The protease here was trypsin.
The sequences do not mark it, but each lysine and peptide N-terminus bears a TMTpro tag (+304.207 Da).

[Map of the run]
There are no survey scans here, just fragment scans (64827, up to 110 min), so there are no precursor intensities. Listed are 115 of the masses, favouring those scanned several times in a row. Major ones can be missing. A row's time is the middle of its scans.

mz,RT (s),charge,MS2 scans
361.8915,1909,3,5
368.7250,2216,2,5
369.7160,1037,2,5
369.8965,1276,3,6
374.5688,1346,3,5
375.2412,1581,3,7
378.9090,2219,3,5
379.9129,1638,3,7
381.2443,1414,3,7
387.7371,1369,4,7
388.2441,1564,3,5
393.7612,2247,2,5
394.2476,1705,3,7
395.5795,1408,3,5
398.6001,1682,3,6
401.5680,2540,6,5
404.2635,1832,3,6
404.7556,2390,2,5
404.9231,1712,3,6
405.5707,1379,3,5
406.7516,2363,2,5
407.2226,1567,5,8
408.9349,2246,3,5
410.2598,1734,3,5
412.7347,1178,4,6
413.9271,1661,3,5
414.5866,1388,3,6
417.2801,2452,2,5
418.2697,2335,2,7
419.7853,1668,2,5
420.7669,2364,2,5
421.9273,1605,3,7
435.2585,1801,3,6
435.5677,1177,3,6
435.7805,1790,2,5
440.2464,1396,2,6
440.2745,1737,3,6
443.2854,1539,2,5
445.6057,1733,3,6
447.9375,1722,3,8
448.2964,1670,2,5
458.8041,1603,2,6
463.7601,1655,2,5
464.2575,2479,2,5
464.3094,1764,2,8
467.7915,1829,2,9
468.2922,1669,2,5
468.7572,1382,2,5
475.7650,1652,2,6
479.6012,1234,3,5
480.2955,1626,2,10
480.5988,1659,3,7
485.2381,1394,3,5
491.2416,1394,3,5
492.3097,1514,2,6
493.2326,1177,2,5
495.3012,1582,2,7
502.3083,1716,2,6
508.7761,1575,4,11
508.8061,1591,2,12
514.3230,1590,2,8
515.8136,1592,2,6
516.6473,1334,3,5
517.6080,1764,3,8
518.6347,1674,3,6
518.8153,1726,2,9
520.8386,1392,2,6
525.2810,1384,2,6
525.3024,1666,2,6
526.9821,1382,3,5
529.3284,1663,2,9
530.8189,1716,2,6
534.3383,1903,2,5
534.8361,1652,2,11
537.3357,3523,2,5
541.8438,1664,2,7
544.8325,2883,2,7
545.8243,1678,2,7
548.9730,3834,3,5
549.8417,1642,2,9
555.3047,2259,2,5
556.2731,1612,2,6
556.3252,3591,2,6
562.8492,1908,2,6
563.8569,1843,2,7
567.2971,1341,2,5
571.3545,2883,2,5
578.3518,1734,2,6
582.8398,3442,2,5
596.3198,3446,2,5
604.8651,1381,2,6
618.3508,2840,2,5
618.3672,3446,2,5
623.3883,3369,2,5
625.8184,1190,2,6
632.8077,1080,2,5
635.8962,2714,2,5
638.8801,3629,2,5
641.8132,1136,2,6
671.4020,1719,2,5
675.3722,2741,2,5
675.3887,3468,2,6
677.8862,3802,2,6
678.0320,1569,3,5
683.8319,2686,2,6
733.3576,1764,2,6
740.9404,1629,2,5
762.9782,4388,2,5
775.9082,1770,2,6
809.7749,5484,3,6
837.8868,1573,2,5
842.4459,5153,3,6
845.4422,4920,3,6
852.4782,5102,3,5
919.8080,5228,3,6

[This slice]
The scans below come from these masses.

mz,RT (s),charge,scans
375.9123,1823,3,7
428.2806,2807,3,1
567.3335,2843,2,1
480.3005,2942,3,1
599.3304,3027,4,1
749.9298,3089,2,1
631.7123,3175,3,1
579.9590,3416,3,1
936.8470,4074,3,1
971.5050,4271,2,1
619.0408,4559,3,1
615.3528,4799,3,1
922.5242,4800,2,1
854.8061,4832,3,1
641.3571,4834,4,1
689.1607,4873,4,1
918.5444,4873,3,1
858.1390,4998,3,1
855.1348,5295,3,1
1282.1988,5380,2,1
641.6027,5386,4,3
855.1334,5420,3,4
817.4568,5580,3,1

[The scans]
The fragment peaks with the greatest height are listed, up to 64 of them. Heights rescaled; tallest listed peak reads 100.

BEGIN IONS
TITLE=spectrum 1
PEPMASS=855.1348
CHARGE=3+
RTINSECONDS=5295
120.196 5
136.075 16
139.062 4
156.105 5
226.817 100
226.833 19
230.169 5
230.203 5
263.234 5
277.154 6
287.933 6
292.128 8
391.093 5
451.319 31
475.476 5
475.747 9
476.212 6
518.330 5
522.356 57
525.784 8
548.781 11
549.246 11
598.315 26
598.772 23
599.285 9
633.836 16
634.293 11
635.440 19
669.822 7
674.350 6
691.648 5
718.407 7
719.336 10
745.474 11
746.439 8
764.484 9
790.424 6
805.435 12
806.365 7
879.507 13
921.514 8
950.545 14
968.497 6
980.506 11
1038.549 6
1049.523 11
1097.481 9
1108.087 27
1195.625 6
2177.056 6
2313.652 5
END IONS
ID: VQN[+0.9840]ASYQVAAYLADEIAK
Reliability: 0.60
Close rivals: VQ[+0.9840]NASYQVAAYLADEIAK, 0.35
Annotation, taking the likeliest candidate:
imm. Y	136.08
y1+	451.32
y2+	522.36
y3+	635.44
b4+	718.41
y4+	764.48
b5+	805.44
y5+	879.51
y6+	950.55
b6+	968.50
b8+	1195.63

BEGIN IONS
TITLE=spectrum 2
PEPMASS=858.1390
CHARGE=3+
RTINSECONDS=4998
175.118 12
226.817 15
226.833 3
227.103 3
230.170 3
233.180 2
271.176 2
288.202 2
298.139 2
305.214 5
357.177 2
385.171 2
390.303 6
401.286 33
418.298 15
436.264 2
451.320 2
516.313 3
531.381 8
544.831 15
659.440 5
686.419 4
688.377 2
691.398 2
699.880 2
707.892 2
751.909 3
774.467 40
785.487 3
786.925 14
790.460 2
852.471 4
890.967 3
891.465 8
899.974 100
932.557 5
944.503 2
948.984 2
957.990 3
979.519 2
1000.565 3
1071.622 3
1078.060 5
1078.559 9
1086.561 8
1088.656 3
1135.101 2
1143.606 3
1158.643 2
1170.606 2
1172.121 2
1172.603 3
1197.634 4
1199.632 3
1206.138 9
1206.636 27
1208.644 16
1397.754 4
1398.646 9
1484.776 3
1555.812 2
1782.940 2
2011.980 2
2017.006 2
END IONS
ID: ILQDPEASPNDRFVAVDLLR
Reliability: 0.99
Annotation:
y1+	175.12
internal-PE	227.10
y2-NH3+	271.18
y2+	288.20
internal-PEA	298.14
intact tag	305.21
internal-LQD	357.18
internal-PEAS	385.17
a1+	390.30
y3+	401.29
b1+	418.30
y4+	516.31
b2+	531.38
y9++	544.83
b3+	659.44
y6+	686.42
y12++	707.89
b4+	774.47
y7+	785.49
y14++	786.93
p-NH3+++	852.47
y16-H2O++	890.97
y16-NH3++	891.47
y16++	899.97
y8+	932.56
b15++	979.52
b6+	1000.57
y9-NH3+	1071.62
y19++	1078.06
y19++ 13C	1078.56
b17++	1086.56
y9+	1088.66
y12-NH3+	1397.75
y14-NH3+	1555.81

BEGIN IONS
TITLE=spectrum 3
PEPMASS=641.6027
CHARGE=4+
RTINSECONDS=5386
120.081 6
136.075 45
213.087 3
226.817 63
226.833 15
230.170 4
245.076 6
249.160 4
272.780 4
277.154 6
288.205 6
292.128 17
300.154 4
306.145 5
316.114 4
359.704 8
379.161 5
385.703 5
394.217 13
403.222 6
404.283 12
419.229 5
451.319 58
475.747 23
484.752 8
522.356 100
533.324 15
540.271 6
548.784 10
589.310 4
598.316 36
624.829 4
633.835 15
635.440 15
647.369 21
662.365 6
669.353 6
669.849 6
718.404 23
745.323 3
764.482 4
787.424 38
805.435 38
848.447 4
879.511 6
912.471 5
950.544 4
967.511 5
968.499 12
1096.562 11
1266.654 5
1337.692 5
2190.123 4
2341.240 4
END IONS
ID: VQ[+0.9840]NASYQVAAYLADEIAK
Reliability: 0.95
Annotation:
imm. Y	136.08
internal-DE	245.08
internal-YL-CO	249.16
internal-YL	277.15
internal-YQ	292.13
internal-LAD	300.15
internal-AAY	306.15
internal-ADE	316.11
internal-SYQ	379.16
b1+	404.28
internal-AAYL	419.23
y1+	451.32
y2+	522.36
b2+	533.32
y3+	635.44
b3+	647.37
b4+	718.40
y4+	764.48
b5-H2O+	787.42
b5+	805.44
y5+	879.51
y6+	950.54
b6+	968.50
b7+	1096.56
b9+	1266.65
b10+	1337.69

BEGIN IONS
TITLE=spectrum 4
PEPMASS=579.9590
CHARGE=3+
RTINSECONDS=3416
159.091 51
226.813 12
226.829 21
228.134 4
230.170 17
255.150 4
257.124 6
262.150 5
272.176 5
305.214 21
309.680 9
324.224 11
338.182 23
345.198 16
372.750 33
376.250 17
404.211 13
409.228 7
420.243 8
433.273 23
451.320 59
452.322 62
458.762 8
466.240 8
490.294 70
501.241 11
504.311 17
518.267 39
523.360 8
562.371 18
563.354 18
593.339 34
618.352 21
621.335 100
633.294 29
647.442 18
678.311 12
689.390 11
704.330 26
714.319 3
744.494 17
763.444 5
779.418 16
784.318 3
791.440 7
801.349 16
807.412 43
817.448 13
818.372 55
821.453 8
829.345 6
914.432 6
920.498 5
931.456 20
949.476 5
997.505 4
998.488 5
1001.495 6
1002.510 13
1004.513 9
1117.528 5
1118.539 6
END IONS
ID: QGMWLNADQQSR
Reliability: 0.99
Annotation:
imm. W	159.09
internal-LN	228.13
internal-QQ	257.12
y2+	262.15
intact tag	305.21
b1+	433.27
b2+	490.29
y4-NH3+	501.24
y4+	518.27
a3+	593.34
b3+	621.34
y5+	633.29
y6+	704.33
a4+	779.42
y7-NH3+	801.35
b4+	807.41
y7+	818.37
y8-NH3+	914.43
b5+	920.50
y8+	931.46
y9+	1117.53
y9+ 13C	1118.54
Probable second peptide in the scan: AQNAQVAAGQLGGTPPVK (4+, m/z 579.59): y1+ 451.32, b2+ 504.31, b3+ 618.35, y3+ 647.44, b4+ 689.39, y4+ 744.49, b5+ 817.45

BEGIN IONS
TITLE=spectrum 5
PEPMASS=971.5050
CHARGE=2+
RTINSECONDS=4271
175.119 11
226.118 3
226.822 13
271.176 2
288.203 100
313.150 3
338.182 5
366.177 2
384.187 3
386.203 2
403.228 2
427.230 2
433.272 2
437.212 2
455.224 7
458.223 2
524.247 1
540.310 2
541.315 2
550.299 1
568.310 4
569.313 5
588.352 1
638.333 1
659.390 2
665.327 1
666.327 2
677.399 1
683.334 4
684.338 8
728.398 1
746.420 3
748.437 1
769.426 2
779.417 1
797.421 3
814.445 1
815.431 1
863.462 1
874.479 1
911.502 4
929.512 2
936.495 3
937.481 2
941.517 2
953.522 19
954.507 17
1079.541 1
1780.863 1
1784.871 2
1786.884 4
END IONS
ID: QMLADISGQQLDYR
Reliability: 0.90
Annotation:
y1+	175.12
y2+	338.18
b1+	433.27
b3-H2O+	659.39
b3+	677.40
b4+	748.44
b5+	863.46
y9+	1079.54

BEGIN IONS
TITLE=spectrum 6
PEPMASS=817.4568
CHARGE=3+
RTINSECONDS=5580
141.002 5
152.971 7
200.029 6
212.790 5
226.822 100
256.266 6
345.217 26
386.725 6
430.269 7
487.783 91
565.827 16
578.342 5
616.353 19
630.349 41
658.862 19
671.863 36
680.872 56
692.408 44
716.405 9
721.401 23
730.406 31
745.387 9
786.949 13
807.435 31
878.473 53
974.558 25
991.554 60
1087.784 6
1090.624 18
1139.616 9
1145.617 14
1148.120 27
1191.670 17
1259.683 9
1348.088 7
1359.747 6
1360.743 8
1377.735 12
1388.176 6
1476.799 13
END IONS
ID: RIDVADVGETVLADTVGFIR
Reliability: 0.99
Annotation:
b3++	345.22
b5++	430.27
b6++	487.78
b8++	565.83
b9++	630.35
b10-H2O++	671.86
b10++	680.87
y6+	692.41
b11-H2O++	721.40
b11++	730.41
b12++	786.95
y7+	807.44
y8+	878.47
b6+	974.56
y9+	991.55
y10+	1090.62
y11+	1191.67
b9+	1259.68
b10+	1360.74
y13+	1377.74
y14+	1476.80

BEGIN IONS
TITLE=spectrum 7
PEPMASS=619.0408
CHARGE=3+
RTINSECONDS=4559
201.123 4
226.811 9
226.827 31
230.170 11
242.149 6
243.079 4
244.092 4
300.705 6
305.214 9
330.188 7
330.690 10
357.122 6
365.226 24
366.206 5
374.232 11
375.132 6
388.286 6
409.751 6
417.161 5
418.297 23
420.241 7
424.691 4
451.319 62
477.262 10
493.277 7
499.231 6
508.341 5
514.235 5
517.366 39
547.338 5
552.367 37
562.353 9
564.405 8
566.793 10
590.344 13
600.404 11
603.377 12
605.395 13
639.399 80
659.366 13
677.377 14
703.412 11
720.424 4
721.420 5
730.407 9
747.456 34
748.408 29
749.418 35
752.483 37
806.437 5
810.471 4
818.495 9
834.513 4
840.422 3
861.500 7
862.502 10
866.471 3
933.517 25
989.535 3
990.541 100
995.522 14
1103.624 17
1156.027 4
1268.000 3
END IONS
ID: LVTEADGIISTK
Reliability: 0.99
Annotation:
internal-VT	201.12
internal-ADG	244.09
intact tag	305.21
internal-TEAD	417.16
b1+	418.30
y1+	451.32
b2+	517.37
y2+	552.37
b3-H2O+	600.40
y3+	639.40
b4+	747.46
y4+	752.48
b5+	818.50
b6+	933.52
b7+	990.54
b8+	1103.62

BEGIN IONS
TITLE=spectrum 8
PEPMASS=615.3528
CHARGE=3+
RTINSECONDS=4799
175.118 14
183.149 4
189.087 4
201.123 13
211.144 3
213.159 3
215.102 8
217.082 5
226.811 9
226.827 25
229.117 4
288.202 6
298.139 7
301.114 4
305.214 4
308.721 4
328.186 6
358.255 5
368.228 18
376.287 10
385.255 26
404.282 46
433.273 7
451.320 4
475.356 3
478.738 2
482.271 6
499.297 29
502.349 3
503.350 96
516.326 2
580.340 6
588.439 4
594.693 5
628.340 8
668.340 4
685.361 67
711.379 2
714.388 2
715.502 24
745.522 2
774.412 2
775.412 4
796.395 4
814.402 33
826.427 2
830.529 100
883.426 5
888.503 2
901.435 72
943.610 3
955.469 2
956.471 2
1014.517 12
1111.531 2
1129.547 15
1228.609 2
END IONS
ID: VVLVDISEGENPIR
Reliability: 0.99
Annotation:
y1+	175.12
internal-PI-CO	183.15
internal-SE-CO	189.09
internal-IS	201.12
internal-PI	211.14
internal-VL	213.16
internal-VD	215.10
internal-SE	217.08
internal-DI	229.12
y2+	288.20
internal-GEN	301.11
intact tag	305.21
internal-LVD	328.19
y3-NH3+	368.23
a1+	376.29
y3+	385.26
b1+	404.28
a2+	475.36
y4-NH3+	482.27
y4+	499.30
b2+	503.35
a3+	588.44
y5+	628.34
y6-NH3+	668.34
y6+	685.36
b4+	715.50
y7-H2O+	796.40
y7+	814.40
b5+	830.53
y8-H2O+	883.43
y8+	901.44
b6+	943.61
y9+	1014.52
y10-H2O+	1111.53
y10+	1129.55
y11+	1228.61

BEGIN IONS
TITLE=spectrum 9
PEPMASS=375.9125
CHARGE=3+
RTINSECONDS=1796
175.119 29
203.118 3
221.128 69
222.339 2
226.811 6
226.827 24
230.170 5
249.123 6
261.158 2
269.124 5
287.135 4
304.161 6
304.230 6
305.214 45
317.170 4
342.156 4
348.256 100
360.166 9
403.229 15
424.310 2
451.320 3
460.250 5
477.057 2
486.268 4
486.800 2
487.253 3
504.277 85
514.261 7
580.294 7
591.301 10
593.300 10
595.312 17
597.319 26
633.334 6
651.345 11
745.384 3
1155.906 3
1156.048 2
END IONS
ID: none found

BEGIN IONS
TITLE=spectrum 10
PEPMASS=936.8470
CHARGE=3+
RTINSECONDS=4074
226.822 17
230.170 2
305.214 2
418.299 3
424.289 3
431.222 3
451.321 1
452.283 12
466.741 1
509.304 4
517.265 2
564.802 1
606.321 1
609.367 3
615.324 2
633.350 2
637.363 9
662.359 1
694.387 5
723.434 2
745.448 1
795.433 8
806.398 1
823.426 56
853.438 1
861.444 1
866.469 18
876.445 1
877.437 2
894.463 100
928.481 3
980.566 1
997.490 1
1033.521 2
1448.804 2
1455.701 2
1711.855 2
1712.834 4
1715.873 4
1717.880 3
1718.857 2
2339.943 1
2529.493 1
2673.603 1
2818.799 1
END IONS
ID: DAAANNATLTLPATGAAGSLGTNK
Reliability: 0.90
Annotation:
intact tag	305.21
y1+	451.32
b4+	633.35
y4+	723.43
b6+	861.44
y7+	980.57
b8+	1033.52
y13+	1448.80

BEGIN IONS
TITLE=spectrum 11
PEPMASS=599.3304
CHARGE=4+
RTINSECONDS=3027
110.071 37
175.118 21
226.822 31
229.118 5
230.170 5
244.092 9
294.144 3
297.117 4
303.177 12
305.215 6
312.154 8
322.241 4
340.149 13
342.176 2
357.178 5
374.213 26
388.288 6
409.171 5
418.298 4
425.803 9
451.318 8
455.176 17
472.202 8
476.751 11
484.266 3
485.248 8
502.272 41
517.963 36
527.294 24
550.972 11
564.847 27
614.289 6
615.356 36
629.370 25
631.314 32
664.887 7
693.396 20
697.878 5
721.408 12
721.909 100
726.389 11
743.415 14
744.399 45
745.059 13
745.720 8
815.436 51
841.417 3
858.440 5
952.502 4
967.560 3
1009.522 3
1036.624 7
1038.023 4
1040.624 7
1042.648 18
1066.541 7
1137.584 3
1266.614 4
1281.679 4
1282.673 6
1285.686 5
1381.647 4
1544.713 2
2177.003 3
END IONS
ID: LKYDEAGGHAINNIDR
Reliability: 0.99
Annotation:
imm. H	110.07
y1+	175.12
internal-ID	229.12
intact tag	305.22
internal-INN	342.18
b1+	418.30
b2++	425.80
y8++	476.75
b9+++	527.29
b10+++	550.97
b4++	564.85
y5-NH3+	614.29
b5++	629.37
y5+	631.31
b6++	664.89
b7++	693.40
b8++	721.91
y6-H2O+	726.39
y6+	744.40
y7+	815.44
y8+	952.50
y9+	1009.52
y10+	1066.54
y11+	1137.58
y12+	1266.61
y13+	1381.65
y14+	1544.71

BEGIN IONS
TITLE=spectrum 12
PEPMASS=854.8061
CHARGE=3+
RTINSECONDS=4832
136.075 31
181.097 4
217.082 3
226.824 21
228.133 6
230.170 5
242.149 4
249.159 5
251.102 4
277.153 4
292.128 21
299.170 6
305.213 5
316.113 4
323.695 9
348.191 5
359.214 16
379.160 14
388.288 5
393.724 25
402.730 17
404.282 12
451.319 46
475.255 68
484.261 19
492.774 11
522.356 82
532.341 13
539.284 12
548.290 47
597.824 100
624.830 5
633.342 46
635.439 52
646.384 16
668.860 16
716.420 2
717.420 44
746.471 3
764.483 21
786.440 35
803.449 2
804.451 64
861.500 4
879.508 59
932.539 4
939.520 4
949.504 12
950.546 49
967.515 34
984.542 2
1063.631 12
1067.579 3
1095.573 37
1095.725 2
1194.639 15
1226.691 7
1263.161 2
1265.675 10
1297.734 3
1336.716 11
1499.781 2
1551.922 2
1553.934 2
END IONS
Relative to scan 3, this peptide measures about 0.99 Da lighter. Recurring here: scan 3's b1+, y1+, y2+, y3+, y4+, y5+ and y6+. Moved by the same mass: scan 3's b2+ to 532.34, b3+ to 646.38, b4+ to 717.42, b5+ to 804.45, b6+ to 967.52.
ID: VQNASYQVAAYLADEIAK
Reliability: 0.99
Annotation:
imm. Y	136.08
internal-QV	228.13
internal-VAA	242.15
internal-YL-CO	249.16
internal-SY	251.10
internal-YL	277.15
internal-YQ	292.13
internal-QVA	299.17
intact tag	305.21
internal-ADE	316.11
internal-AYL	348.19
internal-SYQ	379.16
b1+	404.28
y1+	451.32
y2+	522.36
b2+	532.34
y3+	635.44
b3+	646.38
b4+	717.42
y4-H2O+	746.47
y4+	764.48
b5-H2O+	786.44
b5+	804.45
y5-H2O+	861.50
y5+	879.51
y6-H2O+	932.54
a6+	939.52
b6-H2O+	949.50
y6+	950.55
b6+	967.52
y7+	1063.63
a7+	1067.58
b7+	1095.57
b8+	1194.64
y8+	1226.69
b9+	1265.68
y9+	1297.73
b10+	1336.72
b11+	1499.78

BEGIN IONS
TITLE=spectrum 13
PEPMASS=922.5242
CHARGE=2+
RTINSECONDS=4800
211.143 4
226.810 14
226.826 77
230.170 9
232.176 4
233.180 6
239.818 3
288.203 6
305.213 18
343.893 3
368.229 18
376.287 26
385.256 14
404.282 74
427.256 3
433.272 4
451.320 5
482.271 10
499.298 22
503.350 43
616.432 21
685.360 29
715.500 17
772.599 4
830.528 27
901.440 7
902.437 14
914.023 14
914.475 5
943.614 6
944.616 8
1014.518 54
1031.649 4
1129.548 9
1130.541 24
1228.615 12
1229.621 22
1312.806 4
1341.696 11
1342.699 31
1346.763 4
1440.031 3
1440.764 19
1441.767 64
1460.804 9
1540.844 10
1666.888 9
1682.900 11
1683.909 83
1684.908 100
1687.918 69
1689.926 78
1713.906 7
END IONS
The same neutral mass as scan 8, at another charge and at about the same time. Recurring here: that scan's y2+, y3+, y4+, y6+, y8+, y9+, y10+ and y11+.
ID: VVLVDISEGENPIR
Reliability: 0.99
Annotation:
internal-PI	211.14
y2+	288.20
intact tag	305.21
y3-NH3+	368.23
a1+	376.29
y3+	385.26
b1+	404.28
internal-VLVD	427.26
y4-NH3+	482.27
y4+	499.30
b2+	503.35
b3+	616.43
y6+	685.36
b4+	715.50
b5+	830.53
y8+	901.44
b6+	943.61
y9+	1014.52
y10+	1129.55
y11+	1228.62
y12+	1341.70
y13+	1440.76

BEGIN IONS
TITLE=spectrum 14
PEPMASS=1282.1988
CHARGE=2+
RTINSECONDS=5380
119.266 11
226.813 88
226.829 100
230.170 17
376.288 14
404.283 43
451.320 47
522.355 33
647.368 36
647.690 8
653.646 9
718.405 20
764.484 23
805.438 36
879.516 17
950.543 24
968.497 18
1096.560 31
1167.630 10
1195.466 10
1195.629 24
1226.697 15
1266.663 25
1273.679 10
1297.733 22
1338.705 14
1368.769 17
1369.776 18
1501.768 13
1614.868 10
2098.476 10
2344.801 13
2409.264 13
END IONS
Same neutral mass as scan 3, at another charge and at about the same time. A modification may sit on another residue here, which would move the fragments between the two sites. Shared peaks include scan 3's b6+, b7+, b9+, y1+, y2+, y4+, y5+ and y6+.
ID: VQN[+0.9840]ASYQVAAYLADEIAK
Reliability: 0.65
Close rivals: VQ[+0.9840]NASYQVAAYLADEIAK, 0.35
Annotation, taking the likeliest candidate:
a1+	376.29
b1+	404.28
y1+	451.32
y2+	522.36
b3+	647.37
b4+	718.41
y4+	764.48
b5+	805.44
y5+	879.52
y6+	950.54
b6+	968.50
b7+	1096.56
a8+	1167.63
b8+	1195.63
y8+	1226.70
b9+	1266.66
p-NH3++	1273.68
y9+	1297.73
y10+	1368.77
y10+ 13C	1369.78

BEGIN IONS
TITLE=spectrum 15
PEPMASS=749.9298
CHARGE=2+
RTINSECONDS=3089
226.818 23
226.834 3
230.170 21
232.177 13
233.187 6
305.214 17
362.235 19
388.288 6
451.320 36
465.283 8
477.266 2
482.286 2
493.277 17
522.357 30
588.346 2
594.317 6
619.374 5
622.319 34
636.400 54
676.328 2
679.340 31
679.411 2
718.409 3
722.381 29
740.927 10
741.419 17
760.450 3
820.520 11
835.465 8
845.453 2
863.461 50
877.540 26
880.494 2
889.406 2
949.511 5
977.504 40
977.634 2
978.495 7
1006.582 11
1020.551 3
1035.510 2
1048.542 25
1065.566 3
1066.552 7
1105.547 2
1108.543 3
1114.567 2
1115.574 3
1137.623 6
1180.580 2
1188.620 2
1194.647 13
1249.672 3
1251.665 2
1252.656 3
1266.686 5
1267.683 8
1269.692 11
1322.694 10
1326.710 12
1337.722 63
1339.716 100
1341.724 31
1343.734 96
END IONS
ID: GMEGAINAK
Reliability: 0.99
Annotation:
intact tag	305.21
b1+	362.24
y1+	451.32
a2+	465.28
b2+	493.28
y2+	522.36
y3-NH3+	619.37
b3+	622.32
y3+	636.40
b4+	679.34
p-H2O++	740.93
p-NH3++	741.42
y5+	820.52
a6+	835.47
b6-H2O+	845.45
b6+	863.46
y6+	877.54
a7+	949.51
b7+	977.50
y7+	1006.58
a8+	1020.55
b8+	1048.54
y8+	1137.62

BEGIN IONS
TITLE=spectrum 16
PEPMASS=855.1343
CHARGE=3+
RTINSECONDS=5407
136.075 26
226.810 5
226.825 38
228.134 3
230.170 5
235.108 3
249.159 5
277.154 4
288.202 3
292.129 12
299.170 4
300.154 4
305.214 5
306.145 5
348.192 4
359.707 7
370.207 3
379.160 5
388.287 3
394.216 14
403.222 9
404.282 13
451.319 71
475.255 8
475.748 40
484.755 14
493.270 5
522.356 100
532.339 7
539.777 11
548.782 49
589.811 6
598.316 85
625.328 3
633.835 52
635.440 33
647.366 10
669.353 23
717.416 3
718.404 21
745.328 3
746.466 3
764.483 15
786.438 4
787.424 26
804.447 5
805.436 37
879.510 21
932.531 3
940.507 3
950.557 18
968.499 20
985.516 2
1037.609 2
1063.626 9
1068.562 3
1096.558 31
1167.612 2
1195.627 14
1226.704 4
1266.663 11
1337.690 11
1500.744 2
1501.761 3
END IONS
The same neutral mass as scan 3, in a different charge state and at about the same time. A modification may sit on another residue here, which would move the fragments between the two sites. Shared peaks include that scan's b7+, b9+, b10+, y1+, y2+, y3+, y4+ and y5+.
ID: VQN[+0.9840]ASYQVAAYLADEIAK
Reliability: 0.98
Annotation:
imm. Y	136.08
internal-QV	228.13
internal-AY	235.11
internal-YL-CO	249.16
internal-YL	277.15
internal-YQ	292.13
internal-QVA	299.17
internal-LAD	300.15
intact tag	305.21
internal-AAY	306.15
internal-AYL	348.19
internal-QVAA	370.21
internal-SYQ	379.16
b1+	404.28
y1+	451.32
y2+	522.36
b2+	532.34
y3+	635.44
b3+	647.37
b4+	718.40
y4-H2O+	746.47
y4+	764.48
b5-H2O+	787.42
b5+	805.44
y5+	879.51
y6-H2O+	932.53
a6+	940.51
b6+	968.50
y7+	1063.63
a7+	1068.56
b7+	1096.56
b8+	1195.63
y8+	1226.70
b9+	1266.66
b10+	1337.69

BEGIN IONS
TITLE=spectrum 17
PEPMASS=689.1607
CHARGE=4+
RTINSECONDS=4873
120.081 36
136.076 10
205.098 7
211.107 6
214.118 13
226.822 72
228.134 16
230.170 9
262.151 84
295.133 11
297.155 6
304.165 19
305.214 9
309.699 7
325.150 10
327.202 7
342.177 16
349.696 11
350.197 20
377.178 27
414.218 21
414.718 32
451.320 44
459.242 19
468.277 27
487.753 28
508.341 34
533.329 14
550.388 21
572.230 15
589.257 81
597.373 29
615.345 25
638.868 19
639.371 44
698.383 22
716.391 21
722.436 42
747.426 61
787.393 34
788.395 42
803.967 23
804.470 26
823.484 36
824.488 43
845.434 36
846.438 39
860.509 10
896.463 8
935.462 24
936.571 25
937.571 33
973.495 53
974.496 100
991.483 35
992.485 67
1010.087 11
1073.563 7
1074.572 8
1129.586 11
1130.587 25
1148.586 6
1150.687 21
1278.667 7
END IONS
ID: IDDLKGQDIIALDVQGK
Reliability: 0.90
Annotation:
intact tag	305.21
y1+	451.32
y2+	508.34
b2+	533.33
b5++	597.37
b8++	747.43
b9++	803.97
b9++ 13C	804.47
b10++	860.51
b13++	1010.09
Probable second peptide in the scan: YFTEAGVGFVVPDDSR (3+, m/z 688.35): y2+ 262.15, y3+ 377.18, y5+ 589.26, b2+ 615.35, b3+ 716.39, y7+ 787.39, b4+ 845.43, b6+ 973.50, y9+ 991.48, b8+ 1129.59

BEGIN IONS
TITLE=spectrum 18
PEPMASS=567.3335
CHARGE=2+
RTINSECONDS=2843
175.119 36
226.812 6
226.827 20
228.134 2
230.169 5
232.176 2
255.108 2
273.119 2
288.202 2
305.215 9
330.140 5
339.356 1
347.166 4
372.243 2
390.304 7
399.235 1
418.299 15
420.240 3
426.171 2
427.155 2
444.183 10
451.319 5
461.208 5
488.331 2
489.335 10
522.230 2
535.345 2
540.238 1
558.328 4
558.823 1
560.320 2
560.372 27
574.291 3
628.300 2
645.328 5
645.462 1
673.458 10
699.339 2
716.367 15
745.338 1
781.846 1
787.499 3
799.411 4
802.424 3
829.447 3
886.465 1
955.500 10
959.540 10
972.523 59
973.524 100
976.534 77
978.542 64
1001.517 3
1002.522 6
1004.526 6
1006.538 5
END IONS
ID: IAAINGDR
Reliability: 0.99
Annotation:
y1+	175.12
y2-NH3+	273.12
intact tag	305.22
y3-NH3+	330.14
y3+	347.17
a1+	390.30
b1+	418.30
y4-NH3+	444.18
y4+	461.21
b2+	489.34
p-H2O++	558.33
p-NH3++	558.82
b3+	560.37
y5+	574.29
y6-NH3+	628.30
y6+	645.33
a4+	645.46
b4+	673.46
y7-NH3+	699.34
y7+	716.37
b5+	787.50
b7+	959.54

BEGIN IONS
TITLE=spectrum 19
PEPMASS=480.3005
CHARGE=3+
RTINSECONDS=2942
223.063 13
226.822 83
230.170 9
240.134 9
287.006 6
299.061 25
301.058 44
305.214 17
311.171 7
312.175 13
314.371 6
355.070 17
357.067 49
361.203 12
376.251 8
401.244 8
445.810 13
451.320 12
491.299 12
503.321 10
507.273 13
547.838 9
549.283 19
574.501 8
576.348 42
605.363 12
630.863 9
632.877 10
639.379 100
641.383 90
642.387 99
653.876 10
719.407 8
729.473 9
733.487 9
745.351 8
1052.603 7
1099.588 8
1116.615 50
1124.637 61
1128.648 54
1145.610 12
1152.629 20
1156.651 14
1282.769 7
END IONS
ID: EDKLGIR
Reliability: 0.80
Annotation:
intact tag	305.21
y5++	445.81
b3++	491.30
y6++	503.32
b4++	547.84
b2+	549.28
b5++	576.35

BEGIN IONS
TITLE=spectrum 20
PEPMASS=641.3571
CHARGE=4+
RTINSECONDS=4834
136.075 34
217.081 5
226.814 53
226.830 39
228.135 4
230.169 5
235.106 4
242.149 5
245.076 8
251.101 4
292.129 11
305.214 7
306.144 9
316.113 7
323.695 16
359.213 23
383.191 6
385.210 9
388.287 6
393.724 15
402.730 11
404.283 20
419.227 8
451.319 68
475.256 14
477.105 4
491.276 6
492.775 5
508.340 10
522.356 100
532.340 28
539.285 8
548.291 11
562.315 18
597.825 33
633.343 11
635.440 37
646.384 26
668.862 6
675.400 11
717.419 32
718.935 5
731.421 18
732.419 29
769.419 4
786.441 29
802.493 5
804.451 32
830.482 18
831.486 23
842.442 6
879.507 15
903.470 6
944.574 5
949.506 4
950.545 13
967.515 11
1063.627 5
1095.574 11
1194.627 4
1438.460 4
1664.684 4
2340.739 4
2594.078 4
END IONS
Same neutral mass as scan 12, at another charge and at about the same time. The peaks in common include scan 12's b6+, b7+, y1+, y2+, y3+, y5+, y6+ and y7+.
ID: VQNASYQVAAYLADEIAK
Reliability: 0.99
Annotation:
imm. Y	136.08
internal-DE-CO	217.08
internal-QV	228.14
internal-AY	235.11
internal-VAA	242.15
internal-DE	245.08
internal-SY	251.10
internal-YQ	292.13
intact tag	305.21
internal-AAY	306.14
internal-ADE	316.11
b1+	404.28
internal-AAYL	419.23
y1+	451.32
y2+	522.36
b2+	532.34
y3+	635.44
b3+	646.38
b4+	717.42
b5-H2O+	786.44
b5+	804.45
y5+	879.51
b6-H2O+	949.51
y6+	950.55
b6+	967.52
y7+	1063.63
b7+	1095.57

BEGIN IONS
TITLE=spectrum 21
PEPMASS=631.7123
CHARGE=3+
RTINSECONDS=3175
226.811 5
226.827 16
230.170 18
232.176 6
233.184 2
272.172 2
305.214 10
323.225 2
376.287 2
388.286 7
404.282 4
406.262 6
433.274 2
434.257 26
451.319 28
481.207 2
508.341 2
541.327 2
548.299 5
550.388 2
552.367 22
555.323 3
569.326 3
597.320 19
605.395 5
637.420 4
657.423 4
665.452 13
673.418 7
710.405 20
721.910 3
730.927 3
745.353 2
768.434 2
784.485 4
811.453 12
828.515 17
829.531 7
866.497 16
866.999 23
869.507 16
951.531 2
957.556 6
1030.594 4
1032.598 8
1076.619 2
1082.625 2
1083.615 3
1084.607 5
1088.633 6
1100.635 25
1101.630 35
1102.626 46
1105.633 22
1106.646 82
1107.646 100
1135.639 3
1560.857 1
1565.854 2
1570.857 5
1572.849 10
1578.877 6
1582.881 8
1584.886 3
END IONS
ID: QDKEFSVK
Reliability: 0.90
Annotation:
intact tag	305.21
b1+	433.27
y1+	451.32
b2+	548.30
y2+	550.39
b4++	555.32
y3+	637.42
y6++	673.42
b7++	721.91
y7++	730.93
y4+	784.49

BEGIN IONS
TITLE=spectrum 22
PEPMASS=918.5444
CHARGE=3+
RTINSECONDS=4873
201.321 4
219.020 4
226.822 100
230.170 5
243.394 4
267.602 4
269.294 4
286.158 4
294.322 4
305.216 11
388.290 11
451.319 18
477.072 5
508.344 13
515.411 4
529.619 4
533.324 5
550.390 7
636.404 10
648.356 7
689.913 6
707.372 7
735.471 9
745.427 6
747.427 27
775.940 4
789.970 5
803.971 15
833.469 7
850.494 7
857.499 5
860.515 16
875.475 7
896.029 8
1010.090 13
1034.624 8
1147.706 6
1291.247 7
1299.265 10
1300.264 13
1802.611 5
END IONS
Same neutral mass as scan 17, in a different charge state and at about the same time. The peaks in common include that scan's b2+, b8++, b9++, b10++, b13++, y1+ and y2+.
ID: IDDLKGQDIIALDVQGK
Reliability: 0.99
Annotation:
intact tag	305.22
y1+	451.32
y2+	508.34
b2+	533.32
y3+	636.40
b3+	648.36
b7++	689.91
y4+	735.47
b8++	747.43
b9++	803.97
y5-NH3+	833.47
y5+	850.49
b10++	860.52
b11++	896.03
b13++	1010.09
y7+	1034.62
y8+	1147.71

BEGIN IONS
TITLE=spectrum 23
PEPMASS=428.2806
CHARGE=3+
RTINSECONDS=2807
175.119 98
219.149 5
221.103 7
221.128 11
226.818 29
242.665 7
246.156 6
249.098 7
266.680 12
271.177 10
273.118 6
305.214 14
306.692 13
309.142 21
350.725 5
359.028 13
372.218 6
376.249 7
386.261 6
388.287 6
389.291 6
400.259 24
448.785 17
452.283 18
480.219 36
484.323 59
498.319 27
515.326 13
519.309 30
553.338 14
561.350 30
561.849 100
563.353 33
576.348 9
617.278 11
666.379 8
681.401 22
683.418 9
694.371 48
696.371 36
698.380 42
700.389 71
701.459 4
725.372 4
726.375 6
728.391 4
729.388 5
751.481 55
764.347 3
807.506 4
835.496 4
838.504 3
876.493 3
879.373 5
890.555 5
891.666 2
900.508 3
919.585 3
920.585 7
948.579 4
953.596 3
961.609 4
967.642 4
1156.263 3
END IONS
ID: ARPAVPVIR
Reliability: 0.99
Annotation:
y1+	175.12
y4++	242.67
b2++	266.68
y2-NH3+	271.18
intact tag	305.21
b3-NH3++	306.69
b4++	350.73
b1+	376.25
b5++	400.26
b6++	448.79
y4+	484.32
b7++	498.32
b2-NH3+	515.33
b4-NH3+	683.42
y7+	751.48
y8-NH3+	890.56

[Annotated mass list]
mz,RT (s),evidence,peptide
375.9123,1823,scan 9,not assigned
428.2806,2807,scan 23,ARPAVPVIR
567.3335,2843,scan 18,IAAINGDR
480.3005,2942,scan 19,EDKLGIR (uncertain)
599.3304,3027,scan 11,LKYDEAGGHAINNIDR
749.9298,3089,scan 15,GMEGAINAK
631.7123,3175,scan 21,QDKEFSVK
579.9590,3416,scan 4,QGMWLNADQQSR
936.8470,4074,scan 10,DAAANNATLTLPATGAAGSLGTNK
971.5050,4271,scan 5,QMLADISGQQLDYR
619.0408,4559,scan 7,LVTEADGIISTK
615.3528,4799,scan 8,VVLVDISEGENPIR
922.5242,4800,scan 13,VVLVDISEGENPIR
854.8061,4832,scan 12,VQNASYQVAAYLADEIAK
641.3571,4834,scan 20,VQNASYQVAAYLADEIAK
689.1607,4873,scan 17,IDDLKGQDIIALDVQGK
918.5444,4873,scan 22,IDDLKGQDIIALDVQGK
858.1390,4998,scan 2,ILQDPEASPNDRFVAVDLLR
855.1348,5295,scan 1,VQN[+0.9840]ASYQVAAYLADEIAK (site uncertain)
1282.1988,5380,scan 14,VQN[+0.9840]ASYQVAAYLADEIAK (site uncertain)
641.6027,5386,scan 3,VQ[+0.9840]NASYQVAAYLADEIAK
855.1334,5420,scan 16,VQN[+0.9840]ASYQVAAYLADEIAK
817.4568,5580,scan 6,RIDVADVGETVLADTVGFIR